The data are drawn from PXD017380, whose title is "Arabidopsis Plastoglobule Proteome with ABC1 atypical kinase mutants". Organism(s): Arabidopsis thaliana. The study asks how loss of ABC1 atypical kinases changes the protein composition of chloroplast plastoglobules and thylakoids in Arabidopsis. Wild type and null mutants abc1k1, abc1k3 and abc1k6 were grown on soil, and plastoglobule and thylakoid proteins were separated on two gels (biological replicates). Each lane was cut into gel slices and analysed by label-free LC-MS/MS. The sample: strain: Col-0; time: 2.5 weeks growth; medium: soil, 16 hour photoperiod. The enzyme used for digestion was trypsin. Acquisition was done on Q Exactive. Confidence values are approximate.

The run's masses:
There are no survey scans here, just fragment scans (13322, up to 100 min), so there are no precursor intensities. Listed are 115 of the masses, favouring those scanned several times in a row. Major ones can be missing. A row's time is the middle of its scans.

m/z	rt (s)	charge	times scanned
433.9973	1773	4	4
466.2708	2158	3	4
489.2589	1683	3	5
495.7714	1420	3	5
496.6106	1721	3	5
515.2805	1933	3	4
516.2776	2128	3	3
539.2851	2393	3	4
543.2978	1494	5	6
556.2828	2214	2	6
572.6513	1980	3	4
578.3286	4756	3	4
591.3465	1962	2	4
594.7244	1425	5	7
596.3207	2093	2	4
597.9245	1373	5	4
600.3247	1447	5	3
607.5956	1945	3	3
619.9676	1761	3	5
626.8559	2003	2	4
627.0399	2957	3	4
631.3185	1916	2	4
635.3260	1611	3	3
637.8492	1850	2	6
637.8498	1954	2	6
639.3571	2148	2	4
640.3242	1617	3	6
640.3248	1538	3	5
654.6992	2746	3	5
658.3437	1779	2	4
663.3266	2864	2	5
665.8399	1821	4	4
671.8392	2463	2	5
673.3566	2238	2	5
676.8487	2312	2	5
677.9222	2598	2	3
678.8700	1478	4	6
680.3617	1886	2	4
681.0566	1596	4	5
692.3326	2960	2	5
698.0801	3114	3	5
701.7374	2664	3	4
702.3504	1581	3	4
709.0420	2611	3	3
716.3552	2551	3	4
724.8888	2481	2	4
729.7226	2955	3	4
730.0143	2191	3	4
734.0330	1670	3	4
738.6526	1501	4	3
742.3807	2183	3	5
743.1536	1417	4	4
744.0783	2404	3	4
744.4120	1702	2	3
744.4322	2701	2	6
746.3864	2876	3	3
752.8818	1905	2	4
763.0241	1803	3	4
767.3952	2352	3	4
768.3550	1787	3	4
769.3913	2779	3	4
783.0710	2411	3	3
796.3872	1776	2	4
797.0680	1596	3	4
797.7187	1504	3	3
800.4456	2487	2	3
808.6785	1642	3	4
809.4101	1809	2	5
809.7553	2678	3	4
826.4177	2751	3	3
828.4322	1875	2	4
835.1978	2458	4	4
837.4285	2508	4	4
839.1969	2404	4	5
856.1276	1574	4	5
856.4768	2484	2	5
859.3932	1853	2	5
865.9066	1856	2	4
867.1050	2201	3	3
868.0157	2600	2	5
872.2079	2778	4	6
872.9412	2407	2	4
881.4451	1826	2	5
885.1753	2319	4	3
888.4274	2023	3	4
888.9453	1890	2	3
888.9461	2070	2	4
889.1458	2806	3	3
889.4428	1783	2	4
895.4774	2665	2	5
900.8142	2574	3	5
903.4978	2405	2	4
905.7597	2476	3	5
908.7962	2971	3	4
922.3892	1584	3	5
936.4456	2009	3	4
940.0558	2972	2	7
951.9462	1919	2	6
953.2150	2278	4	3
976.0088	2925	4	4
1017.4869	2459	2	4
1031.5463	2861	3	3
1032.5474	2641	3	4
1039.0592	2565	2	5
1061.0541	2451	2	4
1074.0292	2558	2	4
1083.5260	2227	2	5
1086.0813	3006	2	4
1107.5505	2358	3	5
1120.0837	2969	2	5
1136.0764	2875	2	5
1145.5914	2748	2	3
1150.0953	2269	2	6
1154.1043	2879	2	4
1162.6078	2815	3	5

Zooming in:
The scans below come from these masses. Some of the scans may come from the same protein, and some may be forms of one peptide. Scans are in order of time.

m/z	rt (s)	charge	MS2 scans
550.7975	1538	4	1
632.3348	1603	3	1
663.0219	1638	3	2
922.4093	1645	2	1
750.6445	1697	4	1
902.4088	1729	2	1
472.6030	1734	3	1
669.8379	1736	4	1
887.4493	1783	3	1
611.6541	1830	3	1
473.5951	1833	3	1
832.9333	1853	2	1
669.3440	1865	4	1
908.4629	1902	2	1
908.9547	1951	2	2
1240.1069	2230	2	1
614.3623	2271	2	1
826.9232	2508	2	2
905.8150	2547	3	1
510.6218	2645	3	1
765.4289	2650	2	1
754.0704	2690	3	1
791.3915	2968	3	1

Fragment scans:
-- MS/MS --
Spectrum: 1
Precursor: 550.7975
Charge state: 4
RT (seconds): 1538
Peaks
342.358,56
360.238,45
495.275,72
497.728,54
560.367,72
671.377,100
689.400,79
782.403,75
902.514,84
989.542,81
Possible peptides:
- DGTSPTVKPAASVSGGVETVK[Carbamidomethyl]R, toss-up
Protein: T1N15.25 (Q9LP61), if the peptide is right
Peak assignments: y2 at 360.238 | y9^2 at 495.275 | y5 at 689.400 | y8 at 902.514 | y9 at 989.542

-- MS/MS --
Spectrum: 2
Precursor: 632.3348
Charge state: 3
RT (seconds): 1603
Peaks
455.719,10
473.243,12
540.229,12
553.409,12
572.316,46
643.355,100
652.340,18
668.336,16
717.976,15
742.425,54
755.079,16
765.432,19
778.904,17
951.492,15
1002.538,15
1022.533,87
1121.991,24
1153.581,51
Possible peptides:
- KPNPNTIEGAMVAGPDKR, very likely
Protein: Endoglucanase 25 (KOR, Q38890)
Peak assignments: y5 at 572.316 | y6 at 643.355 | b6 at 652.340 | y7 at 742.425 | b7 at 765.432 | b9 at 951.492 | b10 at 1022.533 | b11 at 1153.581

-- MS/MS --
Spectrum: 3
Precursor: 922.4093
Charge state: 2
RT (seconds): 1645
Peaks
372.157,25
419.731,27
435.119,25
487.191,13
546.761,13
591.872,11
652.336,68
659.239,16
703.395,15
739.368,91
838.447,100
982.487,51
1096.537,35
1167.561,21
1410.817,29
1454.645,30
Possible peptides:
- EIM[Oxidation]DGDANGSVSPSTYGK, very likely
Protein: Starch synthase 2, chloroplastic/amyloplastic (SS2, Q9MAC8)
Peak assignments: b3-H2O at 372.157 | M[Oxidation]DGD internal at 435.119 | b4-H2O at 487.191 | y6 at 652.336 | b6-H2O at 659.239 | y7 at 739.368 | y8 at 838.447 | y10 at 982.487 | y11 at 1096.537 | y12 at 1167.561 | y15 at 1454.645

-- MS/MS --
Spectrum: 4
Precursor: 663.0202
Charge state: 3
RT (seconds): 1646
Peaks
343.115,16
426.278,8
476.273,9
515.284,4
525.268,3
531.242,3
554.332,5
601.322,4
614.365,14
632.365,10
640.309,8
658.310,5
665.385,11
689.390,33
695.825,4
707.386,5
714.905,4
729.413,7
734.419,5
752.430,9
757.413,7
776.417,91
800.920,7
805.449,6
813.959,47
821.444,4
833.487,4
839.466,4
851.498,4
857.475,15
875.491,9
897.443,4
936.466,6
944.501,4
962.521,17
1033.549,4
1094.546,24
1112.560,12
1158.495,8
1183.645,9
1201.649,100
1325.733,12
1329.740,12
Possible peptides:
- DGTSPTVKPAASVSGGVETVK, near certain
Protein: T1N15.25 (Q9LP61)
Peak assignments: y4 at 476.273 | y13^2 at 601.322 | y6 at 632.365 | b7 at 658.310 | y14^2 at 665.385 | y7 at 689.390 | y15^2 at 714.905 | y8 at 776.417 | y17-NH3^2 at 805.449 | y17^2 at 813.959 | y18^2 at 857.475 | y9 at 875.491 | b10-H2O at 936.466 | y10-H2O at 944.501 | y10 at 962.521 | y11 at 1033.549 | b12-H2O at 1094.546 | b12 at 1112.560 | y13-H2O at 1183.645 | y13 at 1201.649 | y14 at 1329.740

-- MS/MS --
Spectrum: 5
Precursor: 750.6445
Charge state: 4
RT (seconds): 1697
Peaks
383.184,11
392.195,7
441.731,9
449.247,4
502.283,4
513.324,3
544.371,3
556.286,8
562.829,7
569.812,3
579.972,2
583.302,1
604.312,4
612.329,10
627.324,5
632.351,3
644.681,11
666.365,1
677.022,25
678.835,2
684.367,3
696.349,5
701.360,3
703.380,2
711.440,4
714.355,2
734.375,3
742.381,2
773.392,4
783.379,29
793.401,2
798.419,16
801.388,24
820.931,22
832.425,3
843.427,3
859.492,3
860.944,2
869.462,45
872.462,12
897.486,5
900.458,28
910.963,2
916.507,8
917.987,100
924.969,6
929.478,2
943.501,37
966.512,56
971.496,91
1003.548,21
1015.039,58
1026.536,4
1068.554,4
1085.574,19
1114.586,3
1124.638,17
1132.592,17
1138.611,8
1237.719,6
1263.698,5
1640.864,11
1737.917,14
Possible peptides:
- RVDAGGASSVAPPPPPPTNVESGGEEVAVKK, near certain
Protein: T1N15.25 (Q9LP61)
Peak assignments: b9-H2O^2 at 392.195 | b10-H2O^2 at 441.731 | y13^3 at 449.247 | y10^2 at 502.283 | b6 at 556.286 | y17^3 at 579.972 | b13^2 at 583.302 | PPPPTN internal at 604.312 | y18^3 at 612.329 | b7 at 627.324 | y19^3 at 644.681 | y20^3 at 677.022 | b8-H2O at 696.349 | b8 at 714.355 | a9 at 773.392 | b9-H2O at 783.379 | b9 at 801.388 | y16^2 at 820.931 | y8 at 859.492 | y17-NH3^2 at 860.944 | y17^2 at 869.462 | a10 at 872.462 | b10 at 900.458 | y9 at 916.507 | y18^2 at 917.987 | a11 at 943.501 | y19^2 at 966.512 | b11 at 971.496 | y10 at 1003.548 | y20^2 at 1015.039 | b12 at 1068.554 | y11-H2O at 1114.586 | y11 at 1132.592 | y16 at 1640.864 | y17 at 1737.917

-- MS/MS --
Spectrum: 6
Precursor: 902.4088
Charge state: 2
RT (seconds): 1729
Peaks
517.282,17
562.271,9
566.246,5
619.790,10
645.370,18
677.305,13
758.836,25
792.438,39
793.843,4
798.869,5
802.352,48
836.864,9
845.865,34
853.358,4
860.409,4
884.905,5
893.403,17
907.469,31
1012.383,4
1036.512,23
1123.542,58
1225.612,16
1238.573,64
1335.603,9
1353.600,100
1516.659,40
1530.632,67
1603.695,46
Possible peptides:
- LSSYDDSEDFKQDVR, near certain
Protein: hypothetical protein (AT9943_LOCUS14067, A0A7G2ESL0)
Peak assignments: y4 at 517.282 | y9^2 at 562.271 | b5 at 566.246 | y10^2 at 619.790 | y5 at 645.370 | y11^2 at 677.305 | y12^2 at 758.836 | y6 at 792.438 | y13-NH3^2 at 793.843 | y13^2 at 802.352 | y14-H2O^2 at 836.864 | y14^2 at 845.865 | precursor-H2O^2 at 893.403 | y7 at 907.469 | b9 at 1012.383 | y8 at 1036.512 | y9 at 1123.542 | y10 at 1238.573 | y11-H2O at 1335.603 | y11 at 1353.600 | y12 at 1516.659 | b13 at 1530.632 | y13 at 1603.695

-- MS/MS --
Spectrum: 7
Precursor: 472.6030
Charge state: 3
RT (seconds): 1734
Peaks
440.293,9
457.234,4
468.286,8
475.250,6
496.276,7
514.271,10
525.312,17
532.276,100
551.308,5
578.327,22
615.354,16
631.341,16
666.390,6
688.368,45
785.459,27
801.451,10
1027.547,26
Possible peptides:
- FIKPELGVGEQAK, near certain
Protein: Protein RETICULATA-RELATED 5, chloroplastic (RER5, Q9SIY5)
Peak assignments: IKPE internal at 468.286 | y4 at 475.250 | PELGV internal at 496.276 | y10^2 at 514.271 | y5 at 532.276 | y11^2 at 578.327 | b5 at 615.354 | y6 at 631.341 | y7 at 688.368 | b7 at 785.459 | y8 at 801.451 | y10 at 1027.547

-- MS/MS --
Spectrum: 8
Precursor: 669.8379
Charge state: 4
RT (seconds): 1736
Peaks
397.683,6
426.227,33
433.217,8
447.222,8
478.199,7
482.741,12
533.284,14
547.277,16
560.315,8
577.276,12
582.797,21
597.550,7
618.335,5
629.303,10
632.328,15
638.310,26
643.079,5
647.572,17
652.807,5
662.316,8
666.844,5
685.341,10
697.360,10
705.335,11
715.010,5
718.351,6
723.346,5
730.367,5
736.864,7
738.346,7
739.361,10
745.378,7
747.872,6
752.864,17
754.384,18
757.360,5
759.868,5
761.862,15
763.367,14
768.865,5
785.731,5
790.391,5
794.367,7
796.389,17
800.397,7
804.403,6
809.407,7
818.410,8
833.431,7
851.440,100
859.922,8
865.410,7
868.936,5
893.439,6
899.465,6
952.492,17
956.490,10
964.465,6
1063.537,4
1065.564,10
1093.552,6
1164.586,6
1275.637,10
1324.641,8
Possible peptides: none found

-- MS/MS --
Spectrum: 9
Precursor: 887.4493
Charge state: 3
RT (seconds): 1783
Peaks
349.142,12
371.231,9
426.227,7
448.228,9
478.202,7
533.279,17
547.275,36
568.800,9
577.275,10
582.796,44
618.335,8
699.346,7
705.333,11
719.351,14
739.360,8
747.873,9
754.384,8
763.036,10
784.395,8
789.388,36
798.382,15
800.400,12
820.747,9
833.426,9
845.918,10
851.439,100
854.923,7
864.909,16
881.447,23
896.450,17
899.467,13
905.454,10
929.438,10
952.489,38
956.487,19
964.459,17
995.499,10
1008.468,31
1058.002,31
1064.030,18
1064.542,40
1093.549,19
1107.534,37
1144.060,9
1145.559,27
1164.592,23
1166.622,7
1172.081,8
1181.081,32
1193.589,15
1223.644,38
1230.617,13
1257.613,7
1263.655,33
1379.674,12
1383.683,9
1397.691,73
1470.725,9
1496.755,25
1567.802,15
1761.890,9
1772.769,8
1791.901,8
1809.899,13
Possible peptides:
- SLVAYHEVGHAIC[Carbamidomethyl]GTLTPGHDAVQK, near certain
Protein: ATP-dependent zinc metalloprotease FTSH 8, chloroplastic (FTSH8, Q8W585)
Peak assignments: b4 at 371.231 | y8^2 at 426.227 | b10^2 at 547.275 | PGHDAV internal at 577.275 | b11^2 at 582.796 | b13^2 at 719.351 | b14^2 at 747.873 | y7 at 754.384 | y15^2 at 784.395 | b15-H2O^2 at 789.388 | b15^2 at 798.382 | b7 at 800.400 | y23^3 at 820.747 | y8-H2O at 833.426 | b16-H2O^2 at 845.918 | y8 at 851.439 | b16^2 at 854.923 | y17^2 at 881.447 | b17-H2O^2 at 896.450 | b8 at 899.467 | b17^2 at 905.454 | y9 at 952.489 | b9 at 956.487 | y19^2 at 995.499 | y20^2 at 1064.030 | b10 at 1093.549 | b22^2 at 1144.060 | y21^2 at 1145.559 | b11 at 1164.592 | y11 at 1166.622 | y22-H2O^2 at 1172.081 | y22^2 at 1181.081 | b23^2 at 1193.589 | y12 at 1223.644 | y23^2 at 1230.617 | b24^2 at 1257.613 | y13 at 1383.683 | y14 at 1496.755 | y15 at 1567.802 | y17 at 1761.890 | b17-H2O at 1791.901 | b17 at 1809.899

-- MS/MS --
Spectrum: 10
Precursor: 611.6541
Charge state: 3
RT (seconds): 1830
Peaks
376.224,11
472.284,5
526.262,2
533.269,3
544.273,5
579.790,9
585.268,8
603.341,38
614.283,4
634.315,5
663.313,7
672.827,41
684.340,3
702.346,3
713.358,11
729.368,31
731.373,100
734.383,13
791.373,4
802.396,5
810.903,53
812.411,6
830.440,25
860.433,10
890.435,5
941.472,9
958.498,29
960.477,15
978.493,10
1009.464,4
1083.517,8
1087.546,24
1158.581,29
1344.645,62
Possible peptides:
- IVYLGEAEQVPTRDDK, near certain
Protein: Protein RETICULATA-RELATED 5, chloroplastic (RER5, Q9SIY5)
Peak assignments: b3 at 376.224 | y4 at 533.269 | y9^2 at 544.273 | y10^2 at 579.790 | PTRDD internal at 585.268 | y5 at 634.315 | y12^2 at 672.827 | y6-H2O at 713.358 | y13^2 at 729.368 | y6 at 731.373 | y14^2 at 810.903 | y7 at 830.440 | y15^2 at 860.433 | y8-NH3 at 941.472 | y8 at 958.498 | y9 at 1087.546 | y10 at 1158.581 | y12 at 1344.645

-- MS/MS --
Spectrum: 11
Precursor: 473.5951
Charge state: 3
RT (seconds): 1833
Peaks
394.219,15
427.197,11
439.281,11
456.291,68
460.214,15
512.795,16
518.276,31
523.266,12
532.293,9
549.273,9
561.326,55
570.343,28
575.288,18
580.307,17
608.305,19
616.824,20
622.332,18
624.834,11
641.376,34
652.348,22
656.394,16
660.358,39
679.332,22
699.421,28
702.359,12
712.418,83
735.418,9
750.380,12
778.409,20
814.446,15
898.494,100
Possible peptides:
- VAVNHWAANPLAR, near certain
Protein: Deneddylase (ANU10, Q84TH8)
Peak assignments: y4 at 456.291 | y9^2 at 518.276 | y5 at 570.343 | y10^2 at 575.288 | y11^2 at 624.834 | y6 at 641.376 | y12^2 at 660.358 | y7 at 712.418 | b7 at 778.409 | y8 at 898.494

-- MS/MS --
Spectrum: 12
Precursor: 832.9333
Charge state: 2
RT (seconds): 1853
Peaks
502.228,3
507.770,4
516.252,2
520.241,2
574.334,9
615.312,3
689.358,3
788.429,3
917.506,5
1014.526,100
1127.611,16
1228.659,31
Possible peptides:
- YSSVTLPEVDGDVKR, very likely
Protein: hypothetical protein (AT9943_LOCUS14067, A0A7G2ESL0)
Peak assignments: y9^2 at 507.770 | b5-H2O at 520.241 | y5 at 574.334 | y6 at 689.358 | y7 at 788.429 | y9 at 1014.526 | y10 at 1127.611 | y11 at 1228.659

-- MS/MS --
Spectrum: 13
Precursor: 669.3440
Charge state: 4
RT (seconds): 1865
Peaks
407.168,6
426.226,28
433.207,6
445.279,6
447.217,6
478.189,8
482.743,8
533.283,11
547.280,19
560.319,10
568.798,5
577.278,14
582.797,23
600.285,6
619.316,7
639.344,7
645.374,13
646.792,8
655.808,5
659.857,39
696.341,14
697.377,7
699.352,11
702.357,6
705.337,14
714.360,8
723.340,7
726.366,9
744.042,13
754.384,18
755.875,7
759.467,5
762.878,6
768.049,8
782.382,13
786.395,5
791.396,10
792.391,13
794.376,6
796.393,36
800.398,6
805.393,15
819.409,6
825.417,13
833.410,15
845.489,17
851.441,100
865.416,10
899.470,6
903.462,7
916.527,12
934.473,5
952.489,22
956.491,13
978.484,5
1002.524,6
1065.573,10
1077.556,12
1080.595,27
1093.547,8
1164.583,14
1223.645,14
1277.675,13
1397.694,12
Compared with scan 9, the neutral mass is about 14.02 Da heavier. Recurring here: that scan's b10^2, b11, b11^2, y7, y8, y8^2, y9 and y12. Moved by the same mass, divided by the ion's charge: scan 9's b13^2 to 726.366, b15^2 to 805.393, y13 to 1397.694, y15^2 to 791.396, y23^3 to 825.417.
Possible peptides:
- SLVAYHEVGHAIC[Propionamide]GTLTPGHDAVQK, very likely
Protein: ATP-dependent zinc metalloprotease FTSH 8, chloroplastic (FTSH8, Q8W585)
Peak assignments: PGHD internal at 407.168 | y8^2 at 426.226 | y4 at 445.279 | y10^2 at 533.283 | b10^2 at 547.280 | PGHDAV internal at 577.278 | b11^2 at 582.797 | y23^4 at 619.316 | b12^2 at 639.344 | y13^2 at 699.352 | y20^3 at 714.360 | b13^2 at 726.366 | b21^3 at 744.042 | y7 at 754.384 | y14^2 at 755.875 | b7-H2O at 782.382 | y15^2 at 791.396 | y22^3 at 792.391 | b15-H2O^2 at 796.393 | b7 at 800.398 | b15^2 at 805.393 | y23^3 at 825.417 | y8 at 851.441 | b8 at 899.470 | b17-H2O^2 at 903.462 | y9-H2O at 934.473 | y9 at 952.489 | b9 at 956.491 | y10 at 1065.573 | b10 at 1093.547 | b11 at 1164.583 | y12 at 1223.645 | b12 at 1277.675 | y13 at 1397.694

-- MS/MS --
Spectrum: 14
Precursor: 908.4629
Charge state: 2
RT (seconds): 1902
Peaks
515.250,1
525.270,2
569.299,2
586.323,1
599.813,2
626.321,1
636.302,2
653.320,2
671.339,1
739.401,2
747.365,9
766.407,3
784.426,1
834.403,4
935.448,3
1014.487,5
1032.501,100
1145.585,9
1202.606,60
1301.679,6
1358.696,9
Possible peptides:
- LETNGVGLPTSPSSSDVR, very likely
Protein: hypothetical protein (AT9943_LOCUS14067, A0A7G2ESL0)
Peak assignments: b5 at 515.250 | b7 at 671.339 | y7 at 747.365 | b8-H2O at 766.407 | b8 at 784.426 | y8 at 834.403 | y9 at 935.448 | y10-H2O at 1014.487 | y10 at 1032.501 | y11 at 1145.585 | y12 at 1202.606 | y13 at 1301.679 | y14 at 1358.696

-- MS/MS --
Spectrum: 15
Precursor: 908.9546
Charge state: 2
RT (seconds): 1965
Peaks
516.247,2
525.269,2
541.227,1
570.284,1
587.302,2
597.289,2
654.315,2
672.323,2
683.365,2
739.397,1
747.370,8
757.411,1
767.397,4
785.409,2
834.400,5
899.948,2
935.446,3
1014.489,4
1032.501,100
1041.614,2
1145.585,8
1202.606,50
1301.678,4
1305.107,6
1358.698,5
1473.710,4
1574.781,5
Relative to scan 14, the neutral mass is about 0.98 Da heavier. Shared peaks include scan 14's y7, y8, y9, y10, y11, y12, y13 and y14. Moved by the same mass: scan 14's b7 to 672.323, b8 to 785.409.
Possible peptides:
- LETN[Deamidated]GVGLPTSPSSSDVR, near certain
Protein: hypothetical protein (AT9943_LOCUS14067, A0A7G2ESL0)
Peak assignments: b6-H2O at 597.289 | b7-H2O at 654.315 | b7 at 672.323 | y7 at 747.370 | a8 at 757.411 | b8-H2O at 767.397 | b8 at 785.409 | y8 at 834.400 | precursor-H2O^2 at 899.948 | y9 at 935.446 | y10-H2O at 1014.489 | y10 at 1032.501 | y11 at 1145.585 | y12 at 1202.606 | y13 at 1301.678 | y14 at 1358.698 | y16 at 1574.781

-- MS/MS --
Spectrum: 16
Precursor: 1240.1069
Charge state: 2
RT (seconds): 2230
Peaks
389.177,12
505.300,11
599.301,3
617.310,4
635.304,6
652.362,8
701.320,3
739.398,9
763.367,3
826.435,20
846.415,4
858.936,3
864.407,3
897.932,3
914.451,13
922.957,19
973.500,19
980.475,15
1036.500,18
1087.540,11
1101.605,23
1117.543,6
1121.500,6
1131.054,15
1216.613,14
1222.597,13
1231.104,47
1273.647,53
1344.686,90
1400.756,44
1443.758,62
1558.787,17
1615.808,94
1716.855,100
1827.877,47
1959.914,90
Possible peptides:
- AFSTLDQTGDVAGDKFSSFSTGLK, near certain
Protein: hypothetical protein (AT9943_LOCUS14067, A0A7G2ESL0)
Peak assignments: b4-H2O at 389.177 | y5 at 505.300 | b6 at 635.304 | y6 at 652.362 | y7 at 739.398 | b7 at 763.367 | y8 at 826.435 | b8-H2O at 846.415 | y17^2 at 858.936 | b8 at 864.407 | y18-NH3^2 at 914.451 | y18^2 at 922.957 | y9 at 973.500 | y19^2 at 980.475 | y21^2 at 1087.540 | y10 at 1101.605 | y22^2 at 1131.054 | y11 at 1216.613 | precursor-H2O^2 at 1231.104 | y12 at 1273.647 | y13 at 1344.686 | y14 at 1443.758 | y15 at 1558.787 | y16 at 1615.808 | y17 at 1716.855 | y18-NH3 at 1827.877 | y19 at 1959.914

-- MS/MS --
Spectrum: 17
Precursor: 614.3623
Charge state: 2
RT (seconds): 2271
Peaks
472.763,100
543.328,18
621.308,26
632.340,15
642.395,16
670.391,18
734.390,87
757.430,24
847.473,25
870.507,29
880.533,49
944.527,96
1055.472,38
Possible peptides:
- LGLPILNVM[Oxidation]NK, very likely
Protein: Valyl-tRNA synthetase (AT9943_LOCUS19329, A0A7G2F850)
Peak assignments: y8^2 at 472.763 | y5 at 621.308 | y6-CH4SO at 670.391 | y6 at 734.390 | y7 at 847.473 | y8-CH4SO at 880.533 | y8 at 944.527

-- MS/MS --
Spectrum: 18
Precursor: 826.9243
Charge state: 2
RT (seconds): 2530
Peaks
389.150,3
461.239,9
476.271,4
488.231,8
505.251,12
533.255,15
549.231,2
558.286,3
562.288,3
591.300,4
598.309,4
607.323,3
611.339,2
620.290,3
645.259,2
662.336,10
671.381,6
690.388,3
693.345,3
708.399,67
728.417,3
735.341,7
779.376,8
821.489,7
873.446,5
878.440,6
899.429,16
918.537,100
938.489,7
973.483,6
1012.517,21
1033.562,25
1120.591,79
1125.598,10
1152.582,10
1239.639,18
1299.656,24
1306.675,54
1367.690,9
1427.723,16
Possible peptides:
- AGAFWSDPLPSYLTK, near certain
Protein: Starch synthase 2, chloroplastic/amyloplastic (SS2, Q9MAC8)
Peak assignments: WSD internal at 389.150 | b5 at 533.255 | PSYLT internal at 562.288 | y5 at 611.339 | b6 at 620.290 | PLPSYL internal at 671.381 | y6-H2O at 690.388 | y6 at 708.399 | y7 at 821.489 | y8 at 918.537 | y9 at 1033.562 | y10 at 1120.591 | y11 at 1306.675

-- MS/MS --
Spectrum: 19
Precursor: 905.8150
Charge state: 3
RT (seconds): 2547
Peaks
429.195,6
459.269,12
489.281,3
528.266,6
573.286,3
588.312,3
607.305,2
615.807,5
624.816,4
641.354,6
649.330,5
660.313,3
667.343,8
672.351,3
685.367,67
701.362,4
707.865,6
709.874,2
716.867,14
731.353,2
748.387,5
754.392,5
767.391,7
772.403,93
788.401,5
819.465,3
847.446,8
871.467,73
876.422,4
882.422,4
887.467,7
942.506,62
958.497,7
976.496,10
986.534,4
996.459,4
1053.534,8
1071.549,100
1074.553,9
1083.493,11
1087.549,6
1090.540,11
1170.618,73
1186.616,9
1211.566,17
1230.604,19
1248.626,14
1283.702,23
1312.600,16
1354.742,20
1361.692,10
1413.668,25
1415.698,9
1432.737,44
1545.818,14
Possible peptides:
- VEKVDLYENGTIAIVEAVSPELGNR, near certain
Protein: ATP-dependent zinc metalloprotease FTSH 8, chloroplastic (FTSH8, Q8W585)
Peak assignments: y4 at 459.269 | y5 at 588.312 | b11-H2O^2 at 615.807 | b11^2 at 624.816 | y6-H2O at 667.343 | b12-H2O^2 at 672.351 | y6 at 685.367 | b13-H2O^2 at 707.865 | b13^2 at 716.867 | y7-H2O at 754.392 | y7 at 772.403 | a7 at 819.465 | b7 at 847.446 | y8 at 871.467 | b16^2 at 887.467 | y9 at 942.506 | b8-H2O at 958.497 | b8 at 976.496 | y10-H2O at 1053.534 | y10 at 1071.549 | b9 at 1090.540 | y11 at 1170.618 | b11-H2O at 1230.604 | b11 at 1248.626 | y12 at 1283.702 | y13 at 1354.742 | b12 at 1361.692 | b13-NH3 at 1415.698 | b13 at 1432.737 | b14 at 1545.818

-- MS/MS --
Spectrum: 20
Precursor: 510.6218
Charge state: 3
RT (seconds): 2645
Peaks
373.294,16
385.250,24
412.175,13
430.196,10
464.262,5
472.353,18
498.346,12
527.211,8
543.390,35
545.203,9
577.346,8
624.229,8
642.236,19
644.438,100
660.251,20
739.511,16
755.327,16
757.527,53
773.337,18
Possible peptides:
- GGSEVDDILTAVIIK, very likely
Protein: hypothetical protein (AT9943_LOCUS14067, A0A7G2ESL0)
Peak assignments: LTAV internal at 385.250 | b5 at 430.196 | y4 at 472.353 | b6-H2O at 527.211 | y5 at 543.390 | b7-H2O at 642.236 | y6 at 644.438 | b7 at 660.251 | y7-H2O at 739.511 | b8-H2O at 755.327 | y7 at 757.527 | b8 at 773.337

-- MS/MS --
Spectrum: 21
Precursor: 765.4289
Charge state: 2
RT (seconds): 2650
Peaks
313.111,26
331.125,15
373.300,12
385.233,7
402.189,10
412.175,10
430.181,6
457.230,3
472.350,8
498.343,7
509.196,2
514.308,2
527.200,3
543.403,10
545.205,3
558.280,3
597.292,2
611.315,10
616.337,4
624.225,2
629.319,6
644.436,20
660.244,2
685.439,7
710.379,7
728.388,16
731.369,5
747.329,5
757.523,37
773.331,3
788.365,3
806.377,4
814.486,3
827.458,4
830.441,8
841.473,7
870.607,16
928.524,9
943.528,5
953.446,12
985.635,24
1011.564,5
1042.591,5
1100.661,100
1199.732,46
The same neutral mass as scan 20, in a different charge state and at about the same time. The peaks in common include scan 20's b7, b8, y4, y6 and y7.
Possible peptides:
- GGSEVDDILTAVIIK, near certain
Protein: hypothetical protein (AT9943_LOCUS14067, A0A7G2ESL0)
Peak assignments: b4-H2O at 313.111 | b4 at 331.125 | DDIL internal at 457.230 | y4 at 472.350 | y6 at 644.436 | b7 at 660.244 | y7 at 757.523 | b8 at 773.331 | y8 at 870.607 | y9 at 985.635 | y10 at 1100.661 | y11 at 1199.732

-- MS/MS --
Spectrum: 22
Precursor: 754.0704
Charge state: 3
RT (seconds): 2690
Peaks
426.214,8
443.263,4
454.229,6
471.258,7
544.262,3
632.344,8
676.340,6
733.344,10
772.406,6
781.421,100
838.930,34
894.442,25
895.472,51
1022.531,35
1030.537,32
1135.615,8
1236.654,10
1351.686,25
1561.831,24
Possible peptides:
- SLGNVIDPLDTIKDFGTDALR, near certain
Protein: Valyl-tRNA synthetase (AT9943_LOCUS19329, A0A7G2F850)
Peak assignments: a5 at 443.263 | b5-NH3 at 454.229 | b5 at 471.258 | y6 at 632.344 | y12^2 at 676.340 | y14-H2O^2 at 772.406 | y14^2 at 781.421 | y15^2 at 838.930 | y8 at 894.442 | y16^2 at 895.472 | y9 at 1022.531 | y19^2 at 1030.537 | y10 at 1135.615 | y11 at 1236.654 | y12 at 1351.686 | y14 at 1561.831

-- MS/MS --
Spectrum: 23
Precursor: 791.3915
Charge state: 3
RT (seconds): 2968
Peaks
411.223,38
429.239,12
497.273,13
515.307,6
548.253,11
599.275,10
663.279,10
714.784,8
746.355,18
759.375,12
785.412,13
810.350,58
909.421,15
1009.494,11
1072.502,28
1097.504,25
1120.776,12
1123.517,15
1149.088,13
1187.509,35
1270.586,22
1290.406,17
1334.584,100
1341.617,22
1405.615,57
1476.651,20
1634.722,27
Possible peptides:
- DILSIPVSAAAFDYVFDM[Oxidation]EPR, near certain
Protein: Zinc finger BED domain-containing protein DAYSLEEPER (HAT, Q9M2N5)
Peak assignments: b4-H2O at 411.223 | b4 at 429.239 | PVSAAA internal at 497.273 | y4 at 548.253 | y5 at 663.279 | y6-CH4SO at 746.355 | y6 at 810.350 | y7 at 909.421 | y9-CH4SO at 1123.517 | y9 at 1187.509 | y10-CH4SO at 1270.586 | y10 at 1334.584 | y11-CH4SO at 1341.617 | y11 at 1405.615 | y12 at 1476.651 | y14 at 1634.722

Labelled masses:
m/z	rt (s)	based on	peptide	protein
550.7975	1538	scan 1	DGTSPTVKPAASVSGGVETVK[Carbamidomethyl]R (only a guess)	T1N15.25 (Q9LP61), if the peptide is right
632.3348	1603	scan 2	KPNPNTIEGAMVAGPDKR	KOR
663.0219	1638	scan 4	DGTSPTVKPAASVSGGVETVK	T1N15.25 (Q9LP61)
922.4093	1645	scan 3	EIM[Oxidation]DGDANGSVSPSTYGK	SS2
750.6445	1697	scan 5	RVDAGGASSVAPPPPPPTNVESGGEEVAVKK	T1N15.25 (Q9LP61)
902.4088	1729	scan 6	LSSYDDSEDFKQDVR	hypothetical protein (A0A7G2ESL0)
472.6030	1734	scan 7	FIKPELGVGEQAK	RER5
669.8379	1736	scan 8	unknown	-
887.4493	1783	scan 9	SLVAYHEVGHAIC[Carbamidomethyl]GTLTPGHDAVQK	FTSH8
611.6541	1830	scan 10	IVYLGEAEQVPTRDDK	RER5
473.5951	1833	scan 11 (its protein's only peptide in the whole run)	VAVNHWAANPLAR	ANU10 (rests on one peptide)
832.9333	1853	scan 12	YSSVTLPEVDGDVKR	hypothetical protein (A0A7G2ESL0)
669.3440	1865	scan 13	SLVAYHEVGHAIC[Propionamide]GTLTPGHDAVQK	FTSH8
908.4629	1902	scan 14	LETNGVGLPTSPSSSDVR	hypothetical protein (A0A7G2ESL0)
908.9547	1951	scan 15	LETN[Deamidated]GVGLPTSPSSSDVR	hypothetical protein (A0A7G2ESL0)
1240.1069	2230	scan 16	AFSTLDQTGDVAGDKFSSFSTGLK	hypothetical protein (A0A7G2ESL0)
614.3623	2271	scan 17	LGLPILNVM[Oxidation]NK	Valyl-tRNA synthetase (A0A7G2F850)
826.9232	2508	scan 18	AGAFWSDPLPSYLTK	SS2
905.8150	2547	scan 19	VEKVDLYENGTIAIVEAVSPELGNR	FTSH8
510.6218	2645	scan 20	GGSEVDDILTAVIIK	hypothetical protein (A0A7G2ESL0)
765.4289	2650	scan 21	GGSEVDDILTAVIIK	hypothetical protein (A0A7G2ESL0)
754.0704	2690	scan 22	SLGNVIDPLDTIKDFGTDALR	Valyl-tRNA synthetase (A0A7G2F850)
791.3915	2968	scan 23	DILSIPVSAAAFDYVFDM[Oxidation]EPR	HAT

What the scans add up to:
- Scans 3 and 18: 2 peptides of Starch synthase 2, chloroplastic/amyloplastic (SS2, Q9MAC8). These scans cover residues 137-154 and 244-258 of its 792 residues.
- Scans 4 and 5: 2 peptides of T1N15.25 (Q9LP61). These scans cover residues 365-385 and 428-458 of its 594 residues. Scan 1 may belong here too.
- Scans 6, 12, 14, 15, 16, 20 and 21: 5 peptides of hypothetical protein (AT9943_LOCUS14067, A0A7G2ESL0). These scans cover residues 222-245, 407-421, 425-439, 559-573 and 593-610 of its 717 residues.
- Scans 7 and 10: 2 peptides of Protein RETICULATA-RELATED 5, chloroplastic (RER5, Q9SIY5). These scans cover residues 152-167 and 613-625 of its 735 residues.
- Scans 9, 13 and 19: 2 peptides of ATP-dependent zinc metalloprotease FTSH 8, chloroplastic (FTSH8, Q8W585). These scans cover residues 99-123 and 476-500 of its 685 residues.
- Scans 17 and 22: 2 peptides of Valyl-tRNA synthetase (AT9943_LOCUS19329, A0A7G2F850). These scans cover residues 1141-1151 and 1389-1409 of its 2462 residues.